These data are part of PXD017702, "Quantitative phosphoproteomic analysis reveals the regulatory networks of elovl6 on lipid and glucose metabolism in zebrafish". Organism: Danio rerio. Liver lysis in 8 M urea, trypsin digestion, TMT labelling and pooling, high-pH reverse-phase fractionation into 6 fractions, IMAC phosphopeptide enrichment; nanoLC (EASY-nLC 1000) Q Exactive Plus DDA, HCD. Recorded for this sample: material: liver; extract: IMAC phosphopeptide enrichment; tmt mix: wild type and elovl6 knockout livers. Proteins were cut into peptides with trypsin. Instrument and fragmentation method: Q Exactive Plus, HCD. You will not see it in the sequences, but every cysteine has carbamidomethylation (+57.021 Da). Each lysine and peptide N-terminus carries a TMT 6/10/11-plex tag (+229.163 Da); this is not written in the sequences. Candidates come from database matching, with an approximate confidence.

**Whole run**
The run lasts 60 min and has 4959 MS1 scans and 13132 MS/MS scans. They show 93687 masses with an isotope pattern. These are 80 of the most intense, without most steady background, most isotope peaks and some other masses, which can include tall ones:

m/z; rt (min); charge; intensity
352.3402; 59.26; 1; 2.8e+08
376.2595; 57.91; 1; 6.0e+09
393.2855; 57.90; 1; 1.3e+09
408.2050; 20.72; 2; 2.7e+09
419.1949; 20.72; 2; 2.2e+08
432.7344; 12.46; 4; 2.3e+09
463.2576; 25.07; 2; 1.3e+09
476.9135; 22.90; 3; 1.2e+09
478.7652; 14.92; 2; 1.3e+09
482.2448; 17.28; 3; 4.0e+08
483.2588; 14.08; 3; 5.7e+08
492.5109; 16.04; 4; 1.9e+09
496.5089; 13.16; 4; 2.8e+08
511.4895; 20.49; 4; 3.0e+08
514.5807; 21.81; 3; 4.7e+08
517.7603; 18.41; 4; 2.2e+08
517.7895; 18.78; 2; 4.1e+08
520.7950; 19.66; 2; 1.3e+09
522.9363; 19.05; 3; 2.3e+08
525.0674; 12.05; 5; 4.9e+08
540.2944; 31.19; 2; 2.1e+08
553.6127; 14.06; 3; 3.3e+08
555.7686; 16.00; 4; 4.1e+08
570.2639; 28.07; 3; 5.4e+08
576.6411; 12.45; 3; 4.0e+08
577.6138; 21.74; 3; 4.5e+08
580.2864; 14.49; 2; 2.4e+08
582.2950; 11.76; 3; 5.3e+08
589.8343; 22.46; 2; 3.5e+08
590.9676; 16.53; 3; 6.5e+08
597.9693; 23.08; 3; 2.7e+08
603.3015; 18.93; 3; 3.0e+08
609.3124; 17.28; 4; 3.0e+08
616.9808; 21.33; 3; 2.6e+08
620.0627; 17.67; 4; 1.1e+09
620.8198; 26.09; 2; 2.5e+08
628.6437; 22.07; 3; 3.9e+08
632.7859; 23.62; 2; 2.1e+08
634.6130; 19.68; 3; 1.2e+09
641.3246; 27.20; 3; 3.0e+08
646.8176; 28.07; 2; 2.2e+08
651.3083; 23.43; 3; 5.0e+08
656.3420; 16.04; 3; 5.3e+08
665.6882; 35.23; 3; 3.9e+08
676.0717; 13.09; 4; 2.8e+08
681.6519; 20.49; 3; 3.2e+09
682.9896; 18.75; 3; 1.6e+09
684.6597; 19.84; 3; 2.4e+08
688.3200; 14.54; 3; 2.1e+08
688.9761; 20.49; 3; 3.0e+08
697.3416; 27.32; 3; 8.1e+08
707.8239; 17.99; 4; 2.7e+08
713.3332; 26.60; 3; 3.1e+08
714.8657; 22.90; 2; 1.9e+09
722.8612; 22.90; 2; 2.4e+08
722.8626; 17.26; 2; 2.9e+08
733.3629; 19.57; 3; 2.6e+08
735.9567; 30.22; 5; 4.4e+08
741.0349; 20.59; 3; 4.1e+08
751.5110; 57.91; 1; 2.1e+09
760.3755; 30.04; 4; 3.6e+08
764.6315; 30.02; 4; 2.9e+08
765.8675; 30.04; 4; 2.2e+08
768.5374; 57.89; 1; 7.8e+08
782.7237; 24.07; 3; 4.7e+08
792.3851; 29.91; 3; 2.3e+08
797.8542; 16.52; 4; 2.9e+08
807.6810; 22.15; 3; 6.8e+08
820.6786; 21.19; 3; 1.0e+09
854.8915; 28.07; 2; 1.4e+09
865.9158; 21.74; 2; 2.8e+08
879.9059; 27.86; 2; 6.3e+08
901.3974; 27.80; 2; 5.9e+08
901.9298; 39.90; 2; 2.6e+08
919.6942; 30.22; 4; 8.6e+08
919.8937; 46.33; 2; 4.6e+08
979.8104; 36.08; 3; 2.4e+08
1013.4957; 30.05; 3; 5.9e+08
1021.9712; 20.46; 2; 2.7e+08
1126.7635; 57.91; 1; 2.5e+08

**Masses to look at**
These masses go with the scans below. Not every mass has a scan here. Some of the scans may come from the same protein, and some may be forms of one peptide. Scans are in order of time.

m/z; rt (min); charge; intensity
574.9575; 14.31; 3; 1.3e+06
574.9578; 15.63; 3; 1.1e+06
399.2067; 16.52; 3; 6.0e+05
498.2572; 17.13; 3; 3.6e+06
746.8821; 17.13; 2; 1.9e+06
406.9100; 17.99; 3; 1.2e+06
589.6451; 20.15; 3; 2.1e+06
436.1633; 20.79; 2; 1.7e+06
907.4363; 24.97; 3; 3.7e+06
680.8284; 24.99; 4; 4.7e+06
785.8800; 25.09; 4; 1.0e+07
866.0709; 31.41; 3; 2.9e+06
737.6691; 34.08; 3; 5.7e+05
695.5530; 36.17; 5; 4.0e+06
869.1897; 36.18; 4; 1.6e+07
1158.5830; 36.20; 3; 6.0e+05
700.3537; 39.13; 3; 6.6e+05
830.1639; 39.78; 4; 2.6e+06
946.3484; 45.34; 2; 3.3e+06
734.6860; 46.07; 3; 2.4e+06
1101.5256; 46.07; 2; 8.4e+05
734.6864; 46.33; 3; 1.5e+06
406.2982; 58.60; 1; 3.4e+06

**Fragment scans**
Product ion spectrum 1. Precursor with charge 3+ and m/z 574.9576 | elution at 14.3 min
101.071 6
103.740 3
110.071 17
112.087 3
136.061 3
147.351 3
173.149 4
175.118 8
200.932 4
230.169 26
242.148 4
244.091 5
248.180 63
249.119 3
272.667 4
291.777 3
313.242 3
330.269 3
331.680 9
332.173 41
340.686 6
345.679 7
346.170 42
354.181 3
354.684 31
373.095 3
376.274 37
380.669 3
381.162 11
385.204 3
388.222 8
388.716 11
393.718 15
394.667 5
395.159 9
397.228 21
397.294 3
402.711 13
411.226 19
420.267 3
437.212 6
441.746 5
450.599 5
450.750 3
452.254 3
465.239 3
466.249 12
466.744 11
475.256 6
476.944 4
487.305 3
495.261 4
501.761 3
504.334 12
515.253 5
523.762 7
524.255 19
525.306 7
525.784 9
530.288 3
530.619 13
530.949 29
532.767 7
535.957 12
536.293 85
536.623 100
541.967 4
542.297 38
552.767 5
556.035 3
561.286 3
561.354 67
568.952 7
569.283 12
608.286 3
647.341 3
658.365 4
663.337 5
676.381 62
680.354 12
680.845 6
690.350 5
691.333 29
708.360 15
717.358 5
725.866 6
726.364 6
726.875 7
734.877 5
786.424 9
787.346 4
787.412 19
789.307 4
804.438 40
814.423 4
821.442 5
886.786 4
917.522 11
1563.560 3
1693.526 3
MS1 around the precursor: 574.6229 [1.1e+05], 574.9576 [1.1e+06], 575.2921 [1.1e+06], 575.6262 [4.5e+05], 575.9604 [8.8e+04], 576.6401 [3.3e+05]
Matched peaks: 376.274: y1 +K, 504.334: y2 +Q, 561.354: y3 +G, 676.381: y4 +D, 804.438: y5 +Q, 917.522: y6 +I, 487.305: y2-17, 272.667: y3-17^2, 658.365: y4-18, 786.424: y5-18, 787.412: y5-17, 393.718: y5-18^2, 450.750: y6-17^2, 708.360: b5-98, 789.307: b5-17, 354.684: b5-98^2, 394.667: b5-18^2, 395.159: b5-17^2, 821.442: b6-98, 411.226: b6-98^2, 475.256: b7-98^2, 532.767: b8-98^2, 542.297: precursor-98^3, 568.952: precursor-18^3, 569.283: precursor-17^3, 101.071: imm. Q, 110.071: imm. H, 230.169: tag ion
Best candidate: QSS[Phospho]GHIQDGQK 55%; or QS[Phospho]SGHIQDGQK 40%
Protein: Protein cordon-bleu (cobl, E7F568)

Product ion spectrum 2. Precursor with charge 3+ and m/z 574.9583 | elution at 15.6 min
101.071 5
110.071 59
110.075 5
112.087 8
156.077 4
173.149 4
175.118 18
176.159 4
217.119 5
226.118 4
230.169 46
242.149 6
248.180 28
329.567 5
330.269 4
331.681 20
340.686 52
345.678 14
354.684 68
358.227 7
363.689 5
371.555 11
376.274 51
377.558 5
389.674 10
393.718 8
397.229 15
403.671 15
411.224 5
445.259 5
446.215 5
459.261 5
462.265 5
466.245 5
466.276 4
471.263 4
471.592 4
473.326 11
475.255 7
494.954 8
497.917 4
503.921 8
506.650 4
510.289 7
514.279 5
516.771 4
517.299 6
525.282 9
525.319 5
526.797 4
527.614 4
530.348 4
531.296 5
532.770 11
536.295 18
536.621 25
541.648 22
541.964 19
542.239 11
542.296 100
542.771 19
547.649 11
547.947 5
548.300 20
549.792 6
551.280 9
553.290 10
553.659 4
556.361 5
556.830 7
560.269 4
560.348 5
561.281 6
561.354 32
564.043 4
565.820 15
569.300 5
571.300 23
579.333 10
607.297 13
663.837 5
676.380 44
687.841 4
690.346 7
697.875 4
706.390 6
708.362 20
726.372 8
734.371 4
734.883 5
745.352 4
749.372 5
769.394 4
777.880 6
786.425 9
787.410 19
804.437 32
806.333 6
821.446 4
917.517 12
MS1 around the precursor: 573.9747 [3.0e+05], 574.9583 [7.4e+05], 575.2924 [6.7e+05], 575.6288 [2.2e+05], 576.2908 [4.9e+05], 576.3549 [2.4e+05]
Matched peaks: 376.274: y1 +K, 561.354: y3 +GQ, 676.380: y4 +D, 804.437: y5 +Q, 917.517: y6 +I, 459.261: y6^2, 358.227: b1 +Q, 445.259: b2 +S, 806.333: b5 +S[Phospho]GH, 403.671: b5^2, 786.425: y5-18, 787.410: y5-17, 393.718: y5-18^2, 514.279: b3-98, 571.300: b4-98, 708.362: b5-98, 354.684: b5-98^2, 821.446: b6-98, 411.224: b6-98^2, 475.255: b7-98^2, 532.770: b8-98^2, 561.281: b9-98^2, 542.296: precursor-98^3, 242.149: int(IQ), 101.071: imm. Q, 110.071: imm. H, 230.169: tag ion
Best candidate: QSS[Phospho]GHIQDGQK 95%
Protein: Protein cordon-bleu (cobl, E7F568)

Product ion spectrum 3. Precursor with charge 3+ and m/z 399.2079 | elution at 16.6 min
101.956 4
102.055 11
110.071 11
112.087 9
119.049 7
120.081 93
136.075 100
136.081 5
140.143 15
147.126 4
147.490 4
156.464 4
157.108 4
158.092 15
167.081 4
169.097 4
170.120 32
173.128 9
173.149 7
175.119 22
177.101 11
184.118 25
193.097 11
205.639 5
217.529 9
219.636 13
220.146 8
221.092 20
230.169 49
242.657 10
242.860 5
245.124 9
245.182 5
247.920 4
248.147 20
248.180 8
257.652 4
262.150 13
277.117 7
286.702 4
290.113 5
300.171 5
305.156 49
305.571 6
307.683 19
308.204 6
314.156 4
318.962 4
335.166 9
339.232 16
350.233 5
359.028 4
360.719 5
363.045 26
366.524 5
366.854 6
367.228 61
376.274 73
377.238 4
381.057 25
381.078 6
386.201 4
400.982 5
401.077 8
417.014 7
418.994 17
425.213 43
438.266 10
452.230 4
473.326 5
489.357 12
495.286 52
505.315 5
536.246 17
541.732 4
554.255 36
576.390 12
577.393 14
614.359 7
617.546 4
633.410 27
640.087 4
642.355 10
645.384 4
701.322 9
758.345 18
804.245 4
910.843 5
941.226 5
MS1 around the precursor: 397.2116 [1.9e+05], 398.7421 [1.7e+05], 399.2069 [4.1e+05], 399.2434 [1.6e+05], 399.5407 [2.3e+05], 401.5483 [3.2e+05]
Matched peaks: 175.119: y1 +R, 262.150: y2 +S, 425.213: y3 +Y, 554.255: y4 +E, 701.322: y5 +F, 758.345: y6 +G, 367.228: b1 +H, 184.118: b1^2, 438.266: b2 +A, 219.636: b2^2, 495.286: b3 +G, 248.147: b3^2, 642.355: b4 +F, 386.201: b5^2 +E, 157.108: y1-18, 158.092: y1-17, 245.124: y2-17, 536.246: y4-18, 339.232: a1, 614.359: a4, 277.117: int(FE), 102.055: imm. E, 110.071: imm. H, 112.087: imm. R-17, 120.081: imm. F, 136.075: imm. Y, 230.169: tag ion
Best candidate: HAGFEYSR 99%
Protein: Cystathionine gamma-lyase (cth, F1QPF7)

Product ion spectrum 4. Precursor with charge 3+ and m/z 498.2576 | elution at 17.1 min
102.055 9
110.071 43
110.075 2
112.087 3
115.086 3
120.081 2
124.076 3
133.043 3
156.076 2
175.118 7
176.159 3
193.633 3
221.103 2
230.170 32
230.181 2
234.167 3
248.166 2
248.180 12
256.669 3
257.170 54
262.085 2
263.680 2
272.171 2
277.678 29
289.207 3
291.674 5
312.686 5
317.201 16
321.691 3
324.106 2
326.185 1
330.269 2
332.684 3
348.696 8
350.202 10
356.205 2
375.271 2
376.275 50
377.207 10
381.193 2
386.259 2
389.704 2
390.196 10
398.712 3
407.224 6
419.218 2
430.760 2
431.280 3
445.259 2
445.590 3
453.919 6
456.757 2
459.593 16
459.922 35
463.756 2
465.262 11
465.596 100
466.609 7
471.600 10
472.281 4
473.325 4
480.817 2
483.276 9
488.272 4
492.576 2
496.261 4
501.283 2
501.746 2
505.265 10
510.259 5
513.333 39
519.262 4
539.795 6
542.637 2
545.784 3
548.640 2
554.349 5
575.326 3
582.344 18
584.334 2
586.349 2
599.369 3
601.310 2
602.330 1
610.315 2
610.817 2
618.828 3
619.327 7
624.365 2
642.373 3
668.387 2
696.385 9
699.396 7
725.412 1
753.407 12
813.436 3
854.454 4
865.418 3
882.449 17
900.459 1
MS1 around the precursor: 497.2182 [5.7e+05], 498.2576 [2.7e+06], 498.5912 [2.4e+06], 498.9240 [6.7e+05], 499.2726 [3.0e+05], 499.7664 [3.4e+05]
Matched peaks: 376.275: y1 +K, 513.333: y2 +H, 257.170: y2^2, 642.373: y3 +E, 321.691: y3^2, 699.396: y4 +G, 350.202: y4^2, 813.436: y5 +N, 407.224: y5^2, 456.757: y6^2 +V, 317.201: b1 +S, 624.365: y3-18, 312.686: y3-18^2, 398.712: y5-17^2, 539.795: y8-98^2, 483.276: b3-98, 582.344: b4-98, 696.385: b5-98, 753.407: b6-98, 882.449: b7-98, 510.259: b8-98^2, 289.207: a1, 386.259: a2, 465.596: precursor-98^3, 492.576: precursor-17^3, 102.055: imm. E, 110.071: imm. H, 230.170: tag ion
Best candidate: SPS[Phospho]VNGEHK 99%
Protein: F-BAR and double SH3 domains protein 2 isoform X1 (fchsd2, A0AC58HWC8)

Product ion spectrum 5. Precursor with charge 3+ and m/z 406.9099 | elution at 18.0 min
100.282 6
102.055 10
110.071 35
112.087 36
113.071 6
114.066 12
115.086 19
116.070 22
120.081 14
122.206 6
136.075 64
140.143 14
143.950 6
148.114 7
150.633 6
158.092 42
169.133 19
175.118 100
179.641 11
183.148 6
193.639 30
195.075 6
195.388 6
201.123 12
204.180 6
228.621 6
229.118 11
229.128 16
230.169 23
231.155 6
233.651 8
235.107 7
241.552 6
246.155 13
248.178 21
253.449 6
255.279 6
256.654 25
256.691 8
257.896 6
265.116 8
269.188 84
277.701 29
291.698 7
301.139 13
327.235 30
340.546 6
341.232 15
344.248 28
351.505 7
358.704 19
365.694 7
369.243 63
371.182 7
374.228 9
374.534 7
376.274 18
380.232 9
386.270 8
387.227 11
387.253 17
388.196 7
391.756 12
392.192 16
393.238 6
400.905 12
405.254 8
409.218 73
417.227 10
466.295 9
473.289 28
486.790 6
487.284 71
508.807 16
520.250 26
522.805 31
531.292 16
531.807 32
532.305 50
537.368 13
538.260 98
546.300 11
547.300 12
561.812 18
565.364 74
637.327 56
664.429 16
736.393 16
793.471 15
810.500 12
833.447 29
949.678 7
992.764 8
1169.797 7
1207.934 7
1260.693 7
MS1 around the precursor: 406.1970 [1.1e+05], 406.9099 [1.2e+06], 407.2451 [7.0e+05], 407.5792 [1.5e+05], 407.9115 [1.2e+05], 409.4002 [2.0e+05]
Matched peaks: 175.118: y1 +R, 246.155: y2 +A, 409.218: y3 +Y, 538.260: y4 +E, 637.327: y5 +V, 736.393: y6 +V, 833.447: y7 +P, 417.227: y7^2, 386.270: b1 +R, 193.639: b1^2, 291.698: b3^2 +PV, 341.232: b4^2 +V, 810.500: b5 +E, 487.284: b6^2 +Y, 522.805: b7^2 +A, 158.092: y1-17, 229.128: y2-17, 392.192: y3-17, 520.250: y4-18, 466.295: b2-17, 233.651: b2-17^2, 565.364: b3-17, 664.429: b4-17, 793.471: b5-17, 400.905: precursor-18^3, 201.123: int(VE-28), 229.118: int(VE), 235.107: int(YA), 102.055: imm. E, 112.087: imm. R-17, 136.075: imm. Y, 230.169: tag ion
Best candidate: RPVVEYAR 99%
Protein: Myotubularin-related protein 14 (mtmr14, E7F0C5)

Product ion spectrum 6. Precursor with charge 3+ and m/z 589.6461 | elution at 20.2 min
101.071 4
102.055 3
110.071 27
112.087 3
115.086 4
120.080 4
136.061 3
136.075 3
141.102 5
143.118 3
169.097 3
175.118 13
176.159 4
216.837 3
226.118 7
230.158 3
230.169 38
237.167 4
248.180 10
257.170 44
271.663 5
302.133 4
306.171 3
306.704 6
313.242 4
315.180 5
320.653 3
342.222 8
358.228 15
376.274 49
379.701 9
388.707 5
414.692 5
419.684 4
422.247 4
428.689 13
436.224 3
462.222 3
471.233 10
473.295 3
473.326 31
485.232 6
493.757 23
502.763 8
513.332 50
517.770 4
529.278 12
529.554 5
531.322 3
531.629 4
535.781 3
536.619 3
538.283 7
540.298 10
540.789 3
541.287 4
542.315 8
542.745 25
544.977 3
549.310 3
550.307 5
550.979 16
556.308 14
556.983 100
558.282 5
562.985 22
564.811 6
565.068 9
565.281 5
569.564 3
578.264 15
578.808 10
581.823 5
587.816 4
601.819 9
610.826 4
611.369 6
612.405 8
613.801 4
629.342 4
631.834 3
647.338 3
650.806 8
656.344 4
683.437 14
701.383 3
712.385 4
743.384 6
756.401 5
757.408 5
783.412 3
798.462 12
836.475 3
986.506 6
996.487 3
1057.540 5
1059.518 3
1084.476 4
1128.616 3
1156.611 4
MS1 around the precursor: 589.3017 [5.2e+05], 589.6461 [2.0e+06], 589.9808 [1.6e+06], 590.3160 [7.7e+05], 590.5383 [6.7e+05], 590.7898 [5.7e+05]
Matched peaks: 376.274: y1 +K, 513.332: y2 +H, 257.170: y2^2, 612.405: y3 +V, 306.704: y3^2, 683.437: y4 +A, 342.222: y4^2, 798.462: y5 +D, 320.653: b3^2 +RSS[Phospho], 428.689: b5^2 +SE, 485.232: b6^2 +I, 1084.476: b7 +D, 542.745: b7^2, 578.264: b8^2 +A, 271.663: b3-98^2, 315.180: b4-98^2, 379.701: b5-98^2, 419.684: b5-18^2, 986.506: b7-98, 493.757: b7-98^2, 1057.540: b8-98, 529.278: b8-98^2, 1156.611: b9-98, 578.808: b9-98^2, 647.338: b10-98^2, 556.983: precursor-98^3, 102.055: imm. E, 110.071: imm. H, 112.087: imm. R-17, 230.169: tag ion
Best candidate: RSS[Phospho]SEIDAVHK 75%; or RS[Phospho]SSEIDAVHK 15%; or RSSS[Phospho]EIDAVHK 5%
Protein: [histone H3]-lysine(36) N-trimethyltransferase (setd2, F1QJI9)

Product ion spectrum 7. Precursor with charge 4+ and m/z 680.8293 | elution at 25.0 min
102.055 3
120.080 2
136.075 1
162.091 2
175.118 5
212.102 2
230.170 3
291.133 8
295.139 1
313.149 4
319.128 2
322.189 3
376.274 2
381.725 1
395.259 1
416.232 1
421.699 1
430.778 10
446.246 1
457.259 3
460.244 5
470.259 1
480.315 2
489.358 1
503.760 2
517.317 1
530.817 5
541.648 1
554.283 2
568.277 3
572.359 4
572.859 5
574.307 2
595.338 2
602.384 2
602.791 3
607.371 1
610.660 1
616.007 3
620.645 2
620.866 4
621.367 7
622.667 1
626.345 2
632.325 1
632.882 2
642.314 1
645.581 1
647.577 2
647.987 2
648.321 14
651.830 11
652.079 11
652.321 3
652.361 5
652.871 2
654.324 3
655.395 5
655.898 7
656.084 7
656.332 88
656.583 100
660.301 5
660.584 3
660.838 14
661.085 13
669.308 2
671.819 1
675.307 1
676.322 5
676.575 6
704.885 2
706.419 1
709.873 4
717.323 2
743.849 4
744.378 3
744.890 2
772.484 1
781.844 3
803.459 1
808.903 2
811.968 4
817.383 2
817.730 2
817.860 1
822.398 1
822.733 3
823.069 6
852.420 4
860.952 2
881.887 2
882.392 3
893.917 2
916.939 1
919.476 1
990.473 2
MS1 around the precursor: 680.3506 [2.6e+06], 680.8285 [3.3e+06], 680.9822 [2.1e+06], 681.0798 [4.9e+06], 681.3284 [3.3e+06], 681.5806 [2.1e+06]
Matched peaks: 175.118: y1 +R, 395.259: y5^2, 430.778: y6^2 +A, 530.817: y8^2 +AE, 595.338: y9^2 +E, 652.361: y10^2 +N, 709.873: y11^2 +D, 322.189: b3^2 +RQE, 919.476: b5 +FE, 460.244: b5^2, 503.760: b6^2 +S, 568.277: b7^2 +E, 602.384: y3-17, 772.484: y5-17, 744.378: y12-98^2, 808.903: y13-98^2, 852.420: y14-98^2, 916.939: y15-98^2, 990.473: y16-98^2, 626.345: b3-17, 602.791: b8-98^2, 660.301: b9-98^2, 717.323: b10-98^2, 781.844: b11-98^2, 881.887: b13-98^2, 656.332: precursor-98^4, 676.322: precursor-18^4, 676.575: precursor-17^4, 102.055: imm. E, 120.080: imm. F, 230.170: tag ion, 656.583: precursor-98^4 M+1, 882.392: b13-98^2 M+1
Best candidate: RQEFESES[Phospho]DNEAEAGLSKR 98%
Protein: [histone H3]-lysine(36) N-trimethyltransferase (setd2, F1QJI9)

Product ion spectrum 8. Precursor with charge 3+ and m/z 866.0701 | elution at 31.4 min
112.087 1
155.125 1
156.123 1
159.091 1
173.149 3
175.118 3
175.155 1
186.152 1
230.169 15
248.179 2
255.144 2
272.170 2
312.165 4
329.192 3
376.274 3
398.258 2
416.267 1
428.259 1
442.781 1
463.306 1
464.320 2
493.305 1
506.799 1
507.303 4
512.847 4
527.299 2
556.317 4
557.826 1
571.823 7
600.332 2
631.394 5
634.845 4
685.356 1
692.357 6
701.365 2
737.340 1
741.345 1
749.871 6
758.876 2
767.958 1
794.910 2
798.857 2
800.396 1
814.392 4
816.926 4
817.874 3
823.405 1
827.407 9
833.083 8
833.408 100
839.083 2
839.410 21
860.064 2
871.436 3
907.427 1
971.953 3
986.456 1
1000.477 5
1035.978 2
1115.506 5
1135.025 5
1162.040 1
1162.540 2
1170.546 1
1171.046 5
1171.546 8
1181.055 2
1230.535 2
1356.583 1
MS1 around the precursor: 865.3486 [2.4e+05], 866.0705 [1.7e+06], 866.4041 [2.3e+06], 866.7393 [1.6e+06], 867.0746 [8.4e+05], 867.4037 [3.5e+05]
Matched peaks: 175.118: y1 +R, 272.170: y2 +P, 329.192: y3 +G, 428.259: y4 +V, 556.317: y5 +Q, 685.356: y6 +E, 871.436: y7 +W, 1000.477: y8 +E, 1115.506: y9 +D, 1230.535: y10 +D, 398.258: b2 +PA, 527.299: b3 +E, 442.781: b4^2 +K, 507.303: b5^2 +E, 571.823: b6^2 +E, 600.332: b7^2 +G, 741.345: b9^2 +S[Phospho]D, 798.857: b10^2 +D, 255.144: y2-17, 312.165: y3-17, 1356.583: y12-98, 986.456: y15-98^2, 634.845: b8-98^2, 692.357: b9-98^2, 749.871: b10-98^2, 814.392: b11-98^2, 907.427: b12-98^2, 971.953: b13-98^2, 1035.978: b14-98^2, 833.408: precursor-98^3, 860.064: precursor-18^3, 112.087: imm. R-17, 159.091: imm. W, 230.169: tag ion
Best candidate: PAEKEEGS[Phospho]DDEWEQVGPR 99%
Protein: Ubiquitin carboxyl-terminal hydrolase (usp10, A0A0R4IVE2)

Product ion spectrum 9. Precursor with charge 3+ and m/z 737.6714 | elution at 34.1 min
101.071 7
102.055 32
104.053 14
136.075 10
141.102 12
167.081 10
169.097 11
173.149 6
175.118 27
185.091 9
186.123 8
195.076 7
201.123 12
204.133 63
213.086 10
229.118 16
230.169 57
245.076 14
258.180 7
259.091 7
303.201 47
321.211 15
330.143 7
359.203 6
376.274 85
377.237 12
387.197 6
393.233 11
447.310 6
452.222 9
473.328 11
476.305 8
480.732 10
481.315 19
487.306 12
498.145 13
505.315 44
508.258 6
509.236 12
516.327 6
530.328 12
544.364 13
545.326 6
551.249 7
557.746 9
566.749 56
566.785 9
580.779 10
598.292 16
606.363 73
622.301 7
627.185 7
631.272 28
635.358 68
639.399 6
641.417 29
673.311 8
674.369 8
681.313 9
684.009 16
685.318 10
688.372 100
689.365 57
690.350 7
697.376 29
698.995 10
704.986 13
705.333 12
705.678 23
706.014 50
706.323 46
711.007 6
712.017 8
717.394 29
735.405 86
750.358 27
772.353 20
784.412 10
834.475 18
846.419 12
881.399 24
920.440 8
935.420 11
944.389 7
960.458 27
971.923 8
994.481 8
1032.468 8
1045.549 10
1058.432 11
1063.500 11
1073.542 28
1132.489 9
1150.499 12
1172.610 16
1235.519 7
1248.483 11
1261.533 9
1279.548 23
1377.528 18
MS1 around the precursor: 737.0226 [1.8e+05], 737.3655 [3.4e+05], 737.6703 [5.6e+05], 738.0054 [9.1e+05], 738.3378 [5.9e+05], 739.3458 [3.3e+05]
Matched peaks: 376.274: y1 +K, 505.315: y2 +E, 606.363: y3 +T, 735.405: y4 +E, 834.475: y5 +V, 393.233: b1 +Y, 635.358: b3 +LE, 1248.483: b8, 1377.528: b9 +E, 487.306: y2-18, 717.394: y4-18, 359.203: y4-18^2, 1150.499: b8-98, 1279.548: b9-98, 102.055: imm. E, 136.075: imm. Y, 230.169: tag ion
Best candidate: YLETS[Phospho]DDDEVETEK 55%; or YLET[Phospho]SDDDEVETEK 40%
Protein: Microtubule-associated protein (maptb, A0AB32TN86)

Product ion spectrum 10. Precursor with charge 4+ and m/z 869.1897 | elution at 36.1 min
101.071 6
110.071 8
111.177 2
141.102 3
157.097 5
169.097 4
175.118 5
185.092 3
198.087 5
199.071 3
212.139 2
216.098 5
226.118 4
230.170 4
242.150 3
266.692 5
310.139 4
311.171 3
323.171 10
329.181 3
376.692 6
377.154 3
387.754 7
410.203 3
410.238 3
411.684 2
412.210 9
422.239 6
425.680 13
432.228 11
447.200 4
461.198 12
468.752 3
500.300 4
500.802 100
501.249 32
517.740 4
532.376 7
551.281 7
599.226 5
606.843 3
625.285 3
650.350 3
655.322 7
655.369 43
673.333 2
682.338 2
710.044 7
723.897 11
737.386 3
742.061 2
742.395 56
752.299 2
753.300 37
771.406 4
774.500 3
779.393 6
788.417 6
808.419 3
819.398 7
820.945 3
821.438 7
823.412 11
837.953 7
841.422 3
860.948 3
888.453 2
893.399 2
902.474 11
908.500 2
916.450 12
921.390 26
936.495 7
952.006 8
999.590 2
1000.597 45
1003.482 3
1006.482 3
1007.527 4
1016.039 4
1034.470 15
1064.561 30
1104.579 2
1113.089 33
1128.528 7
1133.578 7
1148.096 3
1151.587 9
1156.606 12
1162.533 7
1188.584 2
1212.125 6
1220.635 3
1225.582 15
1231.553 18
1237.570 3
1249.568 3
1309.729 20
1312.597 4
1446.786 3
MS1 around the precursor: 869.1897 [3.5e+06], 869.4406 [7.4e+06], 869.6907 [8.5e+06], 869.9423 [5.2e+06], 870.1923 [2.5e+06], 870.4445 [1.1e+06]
Matched peaks: 175.118: y1 +R, 532.376: y2 +K, 266.692: y2^2, 774.500: y4 +LE, 387.754: y4^2, 1000.597: y6 +PE, 500.802: y6^2, 606.843: y8^2 +PD, 1309.729: y9 +P, 655.369: y9^2, 1446.786: y10 +H, 723.897: y10^2, 788.417: y11^2 +E, 837.953: y12^2 +V, 902.474: y13^2 +E, 952.006: y14^2 +V, 1016.039: y15^2 +Q, 1064.561: y16^2 +P, 710.044: y16^3, 1113.089: y17^2 +P, 742.395: y17^3, 1156.606: y18^2 +S, 771.406: y18^3, 1220.635: y19^2 +Q, 432.228: b2 +SD, 599.226: b3 +S[Phospho], 753.300: b5 +PG, 921.390: b7 +PA, 1034.470: b8 +I, 1162.533: b9 +Q, 1249.568: b10 +S, 1237.570: b21^2, 1007.527: y15-17^2, 1104.579: y17-17^2, 1148.096: y18-17^2, 1212.125: y19-17^2, 501.249: b3-98, 655.322: b5-98, 823.412: b7-98, 936.495: b8-98, 1151.587: b10-98, 1231.553: b10-18, 1188.584: b21-98^2, 893.399: a7, 1006.482: a8, 141.102: int(PA-28), 157.097: int(SP-28), 169.097: int(PA), 185.092: int(SP), 198.087: int(QS-18), 216.098: int(QS), 226.118: int(PQ), 242.150: int(IQ), 310.139: int(PPD), 311.171: int(IQS-18), 323.171: int(PPQ), 329.181: int(IQS), 410.203: int(QSPP), 410.238: int(PAIQ), 422.239: int(PPQV), 447.200: int(HPPD), 551.281: int(PPQVE), 650.350: int(PPQVEV), 682.338: int(PQVEVE), 101.071: imm. Q, 110.071: imm. H, 230.170: tag ion
Best candidate: SDS[Phospho]PGPAIQSPPQVEVEHPPDPELEKR 98%
Protein: N(6)-adenosine-methyltransferase subunit METTL3 (mettl3, F1R777)

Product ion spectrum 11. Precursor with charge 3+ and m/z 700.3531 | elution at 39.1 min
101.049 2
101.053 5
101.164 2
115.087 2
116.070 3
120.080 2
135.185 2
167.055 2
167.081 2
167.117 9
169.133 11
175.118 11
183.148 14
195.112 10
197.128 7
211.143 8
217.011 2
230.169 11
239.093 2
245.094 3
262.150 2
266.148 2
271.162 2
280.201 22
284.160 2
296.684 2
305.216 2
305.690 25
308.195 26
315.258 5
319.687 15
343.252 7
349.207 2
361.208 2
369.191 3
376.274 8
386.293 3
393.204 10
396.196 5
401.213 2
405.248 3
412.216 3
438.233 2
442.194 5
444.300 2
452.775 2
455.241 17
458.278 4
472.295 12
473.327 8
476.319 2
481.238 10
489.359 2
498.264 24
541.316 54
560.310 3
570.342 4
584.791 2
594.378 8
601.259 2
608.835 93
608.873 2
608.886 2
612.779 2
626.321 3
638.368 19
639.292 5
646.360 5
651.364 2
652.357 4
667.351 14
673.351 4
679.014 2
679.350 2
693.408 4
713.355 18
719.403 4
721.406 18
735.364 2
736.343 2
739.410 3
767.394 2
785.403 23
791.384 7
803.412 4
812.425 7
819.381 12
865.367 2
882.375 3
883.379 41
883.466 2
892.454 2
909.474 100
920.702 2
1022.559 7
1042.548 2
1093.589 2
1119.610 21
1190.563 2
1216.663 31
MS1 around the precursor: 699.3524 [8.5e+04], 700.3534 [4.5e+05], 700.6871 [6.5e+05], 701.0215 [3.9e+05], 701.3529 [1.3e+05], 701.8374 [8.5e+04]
Matched peaks: 175.118: y1 +R, 401.213: y3 +PE, 498.264: y4 +P, 626.321: y5 +Q, 713.355: y6 +S, 812.425: y7 +V, 909.474: y8 +P, 455.241: y8^2, 1022.559: y9 +L, 1119.610: y10 +P, 560.310: y10^2, 1216.663: y11 +P, 608.835: y11^2, 343.252: b1 +L, 472.295: b2 +E, 639.292: b3 +S[Phospho], 736.343: b4 +P, 883.379: b5 +M[Oxidation], 1190.563: b8 +PPL, 481.238: y4-17, 892.454: y8-17, 673.351: y12-18^2, 541.316: b3-98, 638.368: b4-98, 785.403: b5-98, 819.381: b5-64, 865.367: b5-18, 315.258: a1, 444.300: a2, 679.014: precursor-64^3, 167.117: int(PP-28), 169.133: int(PV-28), 183.148: int(PL-28), 195.112: int(PP), 197.128: int(PV), 211.143: int(PL), 245.094: int(PM[Oxidation]), 266.148: int(PVS-18), 284.160: int(PVS), 308.195: int(PPL), 405.248: int(PPLP), 412.216: int(PVSQ), 230.169: tag ion, 679.350: precursor-64^3 M+1
Best candidate: LES[Phospho]PM[Oxidation]PPLPVSQPPER 99%
Protein: Cyclin-K (ccnk, F1QMB9)

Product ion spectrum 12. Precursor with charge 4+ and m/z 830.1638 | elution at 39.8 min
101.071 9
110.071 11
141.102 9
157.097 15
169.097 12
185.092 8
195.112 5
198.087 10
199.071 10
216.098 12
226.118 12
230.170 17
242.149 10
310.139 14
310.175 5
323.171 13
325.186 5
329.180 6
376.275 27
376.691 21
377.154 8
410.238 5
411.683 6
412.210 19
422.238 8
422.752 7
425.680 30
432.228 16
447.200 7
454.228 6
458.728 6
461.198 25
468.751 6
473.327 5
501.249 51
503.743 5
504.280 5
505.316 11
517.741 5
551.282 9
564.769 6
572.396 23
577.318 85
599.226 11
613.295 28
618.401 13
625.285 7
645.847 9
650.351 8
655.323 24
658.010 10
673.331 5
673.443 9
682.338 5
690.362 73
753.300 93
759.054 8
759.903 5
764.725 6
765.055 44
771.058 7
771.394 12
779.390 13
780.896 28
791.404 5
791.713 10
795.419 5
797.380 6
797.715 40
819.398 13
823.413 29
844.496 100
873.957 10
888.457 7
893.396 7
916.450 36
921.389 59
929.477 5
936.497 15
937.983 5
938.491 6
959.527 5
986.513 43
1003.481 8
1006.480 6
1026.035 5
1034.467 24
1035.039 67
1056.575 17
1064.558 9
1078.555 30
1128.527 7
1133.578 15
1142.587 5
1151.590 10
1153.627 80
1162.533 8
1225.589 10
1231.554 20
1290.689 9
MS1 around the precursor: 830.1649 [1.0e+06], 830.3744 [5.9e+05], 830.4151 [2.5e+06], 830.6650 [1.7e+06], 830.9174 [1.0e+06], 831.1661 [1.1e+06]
Against scan 10, this peptide measures about 156.10 Da lighter. The peaks in common include scan 10's b2, b3, b5, b7, b8 and b9. Moved by the same mass, divided by the ion's charge: that scan's y2 to 376.275 (y1 here), y4 to 618.401 (y3 here), y6 to 844.496 (y5 here), y6^2 to 422.752 (y5^2 here), y9 to 1153.627 (y8 here).
Matched peaks: 376.275: y1 +K, 505.316: y2 +E, 618.401: y3 +L, 844.496: y5 +PE, 422.752: y5^2, 959.527: y6 +D, 1056.575: y7 +P, 1153.627: y8 +P, 577.318: y8^2, 1290.689: y9 +H, 645.847: y9^2, 759.903: y11^2 +VE, 873.957: y13^2 +VE, 937.983: y14^2 +Q, 986.513: y15^2 +P, 658.010: y15^3, 1035.039: y16^2 +P, 690.362: y16^3, 1078.555: y17^2 +S, 1142.587: y18^2 +Q, 432.228: b2 +SD, 599.226: b3 +S[Phospho], 753.300: b5 +PG, 921.389: b7 +PA, 1034.467: b8 +I, 1162.533: b9 +Q, 929.477: y14-17^2, 1026.035: y16-18^2, 1133.578: y18-18^2, 501.249: b3-98, 655.323: b5-98, 823.413: b7-98, 936.497: b8-98, 1064.558: b9-98, 1151.590: b10-98, 1231.554: b10-18, 893.396: a7, 1006.480: a8, 141.102: int(PA-28), 157.097: int(SP-28), 169.097: int(PA), 185.092: int(SP), 195.112: int(PP), 198.087: int(QS-18), 216.098: int(QS), 226.118: int(PQ), 242.149: int(IQ), 310.139: int(PPD), 323.171: int(PPQ), 325.186: int(PQV), 329.180: int(IQS), 410.238: int(PAIQ), 422.238: int(PPQV), 447.200: int(HPPD), 454.228: int(PQVE), 551.282: int(PPQVE), 650.351: int(PPQVEV), 682.338: int(PQVEVE), 101.071: imm. Q, 110.071: imm. H, 230.170: tag ion, 938.491: y14^2 M+1
Best candidate: SDS[Phospho]PGPAIQSPPQVEVEHPPDPELEK 98%
Protein: N(6)-adenosine-methyltransferase subunit METTL3 (mettl3, F1R777)

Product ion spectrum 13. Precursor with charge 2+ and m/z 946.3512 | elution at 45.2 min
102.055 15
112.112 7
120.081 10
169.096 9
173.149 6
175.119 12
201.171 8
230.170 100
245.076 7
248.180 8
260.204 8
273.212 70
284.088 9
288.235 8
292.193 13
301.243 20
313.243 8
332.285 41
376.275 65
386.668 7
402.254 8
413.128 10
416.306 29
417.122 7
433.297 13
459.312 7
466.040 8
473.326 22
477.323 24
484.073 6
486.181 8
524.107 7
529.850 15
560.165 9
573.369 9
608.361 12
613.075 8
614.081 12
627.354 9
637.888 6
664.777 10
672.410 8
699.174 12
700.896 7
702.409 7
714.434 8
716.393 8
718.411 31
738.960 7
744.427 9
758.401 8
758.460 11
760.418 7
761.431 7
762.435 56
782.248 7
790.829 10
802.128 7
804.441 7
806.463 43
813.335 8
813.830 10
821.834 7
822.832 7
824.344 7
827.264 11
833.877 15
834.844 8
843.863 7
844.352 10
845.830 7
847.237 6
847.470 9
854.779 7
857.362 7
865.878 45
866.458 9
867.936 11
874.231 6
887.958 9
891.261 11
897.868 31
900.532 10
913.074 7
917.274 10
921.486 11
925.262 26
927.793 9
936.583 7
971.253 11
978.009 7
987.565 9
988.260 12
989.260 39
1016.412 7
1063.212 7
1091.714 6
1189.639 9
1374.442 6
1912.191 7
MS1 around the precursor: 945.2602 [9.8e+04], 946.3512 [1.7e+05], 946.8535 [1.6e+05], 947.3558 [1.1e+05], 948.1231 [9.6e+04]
Matched peaks: none
Best candidate: no peptide assigned

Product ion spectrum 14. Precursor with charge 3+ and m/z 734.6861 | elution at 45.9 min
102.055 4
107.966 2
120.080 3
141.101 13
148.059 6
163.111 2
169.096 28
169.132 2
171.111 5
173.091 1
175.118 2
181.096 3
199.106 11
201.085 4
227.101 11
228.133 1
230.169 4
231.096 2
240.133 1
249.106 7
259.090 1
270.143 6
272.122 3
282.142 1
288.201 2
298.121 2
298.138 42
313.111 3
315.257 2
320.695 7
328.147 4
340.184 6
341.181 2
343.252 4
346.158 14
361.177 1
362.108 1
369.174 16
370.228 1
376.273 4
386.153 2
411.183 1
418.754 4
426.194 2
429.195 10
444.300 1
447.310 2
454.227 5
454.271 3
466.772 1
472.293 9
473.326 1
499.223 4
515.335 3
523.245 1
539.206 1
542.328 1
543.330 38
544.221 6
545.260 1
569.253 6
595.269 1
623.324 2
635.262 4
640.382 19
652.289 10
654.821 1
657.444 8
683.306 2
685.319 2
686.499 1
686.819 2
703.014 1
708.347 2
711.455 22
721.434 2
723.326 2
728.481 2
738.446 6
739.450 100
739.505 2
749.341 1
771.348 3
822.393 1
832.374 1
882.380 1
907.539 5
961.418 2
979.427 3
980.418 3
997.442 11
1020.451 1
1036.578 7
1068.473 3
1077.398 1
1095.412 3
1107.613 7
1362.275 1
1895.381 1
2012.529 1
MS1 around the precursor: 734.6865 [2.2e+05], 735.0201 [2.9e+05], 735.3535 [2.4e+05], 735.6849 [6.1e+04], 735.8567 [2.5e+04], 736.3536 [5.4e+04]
Matched peaks: 148.059: y1 +E, 249.106: y2 +T, 346.158: y3 +P, 1095.412: y9, 343.252: b1 +L, 472.293: b2 +E, 543.330: b3 +A, 640.382: b4 +P, 739.450: b5 +V, 907.539: b7 +PA, 1036.578: b8 +E, 1107.613: b9 +A, 231.096: y2-18, 328.147: y3-18, 429.195: y4-98, 544.221: y5-98, 771.348: y7-98, 997.442: y9-98, 1077.398: y9-18, 1068.473: y10-98, 721.434: b5-18, 315.257: a1, 444.300: a2, 515.335: a3, 711.455: a5, 141.101: int(AP-28), 169.096: int(AP), 171.111: int(PT-28), 173.091: int(EA-28), 181.096: int(PT-18), 199.106: int(PT), 201.085: int(EA), 227.101: int(PE), 228.133: int(LN), 272.122: int(AEA), 298.138: int(EAP), 340.184: int(PEL), 369.174: int(PAEA), 454.227: int(PELN), 569.253: int(PELND), 595.269: int(PAEAPE), 102.055: imm. E, 230.169: tag ion
Best candidate: LEAPVPAEAPELNDT[Phospho]PTE 99%
Protein: Uncharacterized protein (LOC141377595, A0AC58H8P6)

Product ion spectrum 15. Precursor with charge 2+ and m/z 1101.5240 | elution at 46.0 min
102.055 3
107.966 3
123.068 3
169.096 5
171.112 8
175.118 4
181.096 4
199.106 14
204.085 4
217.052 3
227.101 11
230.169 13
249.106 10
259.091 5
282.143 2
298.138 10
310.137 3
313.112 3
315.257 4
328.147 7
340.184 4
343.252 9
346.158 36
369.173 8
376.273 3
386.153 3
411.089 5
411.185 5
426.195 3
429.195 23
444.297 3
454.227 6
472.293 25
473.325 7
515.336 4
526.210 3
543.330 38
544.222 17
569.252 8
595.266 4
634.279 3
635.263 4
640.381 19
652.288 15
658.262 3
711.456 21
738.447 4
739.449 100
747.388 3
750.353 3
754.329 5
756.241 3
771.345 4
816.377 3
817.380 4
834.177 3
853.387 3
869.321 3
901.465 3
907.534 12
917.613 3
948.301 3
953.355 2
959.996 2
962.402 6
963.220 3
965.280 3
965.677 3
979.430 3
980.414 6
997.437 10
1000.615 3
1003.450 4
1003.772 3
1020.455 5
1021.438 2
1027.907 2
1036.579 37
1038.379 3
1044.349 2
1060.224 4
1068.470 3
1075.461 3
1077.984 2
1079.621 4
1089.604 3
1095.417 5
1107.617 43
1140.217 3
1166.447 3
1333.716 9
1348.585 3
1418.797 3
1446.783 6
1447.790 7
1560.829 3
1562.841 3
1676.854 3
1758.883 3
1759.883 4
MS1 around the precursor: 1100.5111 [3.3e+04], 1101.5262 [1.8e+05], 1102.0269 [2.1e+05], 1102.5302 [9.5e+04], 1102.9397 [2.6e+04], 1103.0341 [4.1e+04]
The same neutral mass as scan 14, in a different charge state and at about the same time. The peaks in common include scan 14's b4, b5, b7, b8, b9, y2, y3 and y9.
Matched peaks: 249.106: y2 +TE, 346.158: y3 +P, 756.241: y6 +NDT[Phospho], 869.321: y7 +L, 1095.417: y9 +PE, 1166.447: y10 +A, 343.252: b1 +L, 472.293: b2 +E, 543.330: b3 +A, 640.381: b4 +P, 739.449: b5 +V, 907.534: b7 +PA, 1036.579: b8 +E, 1107.617: b9 +A, 1333.716: b11 +PE, 1446.783: b12 +L, 1560.829: b13 +N, 328.147: y3-18, 429.195: y4-98, 544.222: y5-98, 658.262: y6-98, 771.345: y7-98, 997.437: y9-98, 1068.470: y10-98, 1089.604: b9-18, 1758.883: b15-98, 315.257: a1, 444.297: a2, 515.336: a3, 711.456: a5, 1079.621: a9, 1418.797: a12, 169.096: int(AP), 171.112: int(PT-28), 181.096: int(PT-18), 199.106: int(PT), 227.101: int(PE), 298.138: int(EAP), 340.184: int(PEL), 369.173: int(PAEA), 411.089: int(NDT[Phospho]), 454.227: int(PELN), 569.252: int(PELND), 595.266: int(PAEAPE), 102.055: imm. E, 230.169: tag ion, 1447.790: b12 M+1, 1759.883: b15-98 M+1
Best candidate: LEAPVPAEAPELNDT[Phospho]PTE 99%
Protein: Uncharacterized protein (LOC141377595, A0AC58H8P6)

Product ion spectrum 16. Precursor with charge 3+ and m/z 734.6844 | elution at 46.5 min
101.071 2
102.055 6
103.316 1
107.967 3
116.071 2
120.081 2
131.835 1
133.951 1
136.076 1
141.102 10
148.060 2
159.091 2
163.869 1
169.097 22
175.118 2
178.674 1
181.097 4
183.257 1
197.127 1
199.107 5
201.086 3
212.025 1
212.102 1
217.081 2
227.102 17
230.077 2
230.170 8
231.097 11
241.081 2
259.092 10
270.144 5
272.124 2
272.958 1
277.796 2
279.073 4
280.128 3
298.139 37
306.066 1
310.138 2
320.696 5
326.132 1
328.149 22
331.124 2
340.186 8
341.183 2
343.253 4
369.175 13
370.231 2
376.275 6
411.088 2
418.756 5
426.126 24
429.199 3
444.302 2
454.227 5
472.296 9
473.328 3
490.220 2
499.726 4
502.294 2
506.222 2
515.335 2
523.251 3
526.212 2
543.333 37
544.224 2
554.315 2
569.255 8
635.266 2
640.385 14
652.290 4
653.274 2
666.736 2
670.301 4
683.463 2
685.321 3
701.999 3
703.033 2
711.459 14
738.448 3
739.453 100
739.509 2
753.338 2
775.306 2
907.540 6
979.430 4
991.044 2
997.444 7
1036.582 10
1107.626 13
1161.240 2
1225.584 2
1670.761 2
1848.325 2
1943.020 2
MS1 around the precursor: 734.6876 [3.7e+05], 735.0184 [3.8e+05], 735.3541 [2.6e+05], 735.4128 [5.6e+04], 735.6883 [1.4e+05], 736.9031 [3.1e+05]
The same neutral mass as scan 15, in a different charge state and at about the same time. A modification may sit on another residue here, which would move the fragments between the two sites. Shared peaks include that scan's b1, b2, b3, b4, b5, b7, b8 and b9.
Matched peaks: 148.060: y1 +E, 426.126: y3 +PT[Phospho], 343.253: b1 +L, 472.296: b2 +E, 543.333: b3 +A, 640.385: b4 +P, 739.453: b5 +V, 907.540: b7 +PA, 1036.582: b8 +E, 1107.626: b9 +A, 231.097: y2-98, 328.149: y3-98, 429.199: y4-98, 544.224: y5-98, 997.444: y9-98, 444.302: a2, 515.335: a3, 711.459: a5, 141.102: int(AP-28), 169.097: int(AP), 181.097: int(TP-18), 197.127: int(PV), 199.107: int(TP), 201.086: int(EA), 217.081: int(DT), 227.102: int(PE), 230.077: int(ND), 272.124: int(AEA), 279.073: int(PT[Phospho]), 280.128: int(EAP-18), 298.139: int(EAP), 331.124: int(NDT), 340.186: int(PEL), 369.175: int(PAEA), 454.227: int(PELN), 569.255: int(PELND), 670.301: int(PELNDT), 102.055: imm. E, 230.170: tag ion
Best candidate: LEAPVPAEAPELNDTPT[Phospho]E 95%
Protein: Uncharacterized protein (LOC141377595, A0AC58H8P6)

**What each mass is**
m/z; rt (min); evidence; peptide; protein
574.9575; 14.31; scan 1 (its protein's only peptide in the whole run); QSS[Phospho]GHIQDGQK (site uncertain); cobl (rests on one peptide)
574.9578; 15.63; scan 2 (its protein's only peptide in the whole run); QSS[Phospho]GHIQDGQK; cobl (rests on one peptide)
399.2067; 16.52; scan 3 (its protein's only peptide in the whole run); HAGFEYSR; cth (rests on one peptide)
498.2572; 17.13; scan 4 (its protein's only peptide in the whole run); SPS[Phospho]VNGEHK; fchsd2 (rests on one peptide)
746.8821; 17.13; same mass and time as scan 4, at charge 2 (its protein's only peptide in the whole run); SPS[Phospho]VNGEHK; fchsd2 (rests on one peptide)
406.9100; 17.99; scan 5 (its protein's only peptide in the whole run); RPVVEYAR; mtmr14 (rests on one peptide)
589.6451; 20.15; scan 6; RSS[Phospho]SEIDAVHK (site uncertain); setd2
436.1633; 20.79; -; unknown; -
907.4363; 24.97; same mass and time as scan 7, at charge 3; RQEFESES[Phospho]DNEAEAGLSKR; setd2
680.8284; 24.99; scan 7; RQEFESES[Phospho]DNEAEAGLSKR; setd2
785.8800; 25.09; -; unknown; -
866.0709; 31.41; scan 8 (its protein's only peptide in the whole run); PAEKEEGS[Phospho]DDEWEQVGPR; usp10 (rests on one peptide)
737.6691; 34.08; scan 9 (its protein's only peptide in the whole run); YLETS[Phospho]DDDEVETEK (site uncertain); maptb (rests on one peptide)
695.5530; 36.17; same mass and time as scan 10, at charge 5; SDS[Phospho]PGPAIQSPPQVEVEHPPDPELEKR; mettl3
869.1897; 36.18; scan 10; SDS[Phospho]PGPAIQSPPQVEVEHPPDPELEKR; mettl3
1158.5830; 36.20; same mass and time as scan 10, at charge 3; SDS[Phospho]PGPAIQSPPQVEVEHPPDPELEKR; mettl3
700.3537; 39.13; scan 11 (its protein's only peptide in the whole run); LES[Phospho]PM[Oxidation]PPLPVSQPPER; ccnk (rests on one peptide)
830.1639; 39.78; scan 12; SDS[Phospho]PGPAIQSPPQVEVEHPPDPELEK; mettl3
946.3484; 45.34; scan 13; unknown; -
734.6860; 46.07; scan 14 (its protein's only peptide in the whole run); LEAPVPAEAPELNDT[Phospho]PTE; Uncharacterized protein (A0AC58H8P6) (rests on one peptide)
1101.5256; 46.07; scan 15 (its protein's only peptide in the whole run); LEAPVPAEAPELNDT[Phospho]PTE; Uncharacterized protein (A0AC58H8P6) (rests on one peptide)
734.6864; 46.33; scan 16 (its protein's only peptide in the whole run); LEAPVPAEAPELNDTPT[Phospho]E; Uncharacterized protein (A0AC58H8P6) (rests on one peptide)
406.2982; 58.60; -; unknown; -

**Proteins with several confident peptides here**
- Scans 6 and 7: 2 peptides of [histone H3]-lysine(36) N-trimethyltransferase (setd2, F1QJI9). These scans cover residues 470-480 and 1236-1254 of its 2737 residues.
- Scans 10 and 12: 2 peptides of N(6)-adenosine-methyltransferase subunit METTL3 (mettl3, F1R777). These scans cover residues 46-72 of its 584 residues.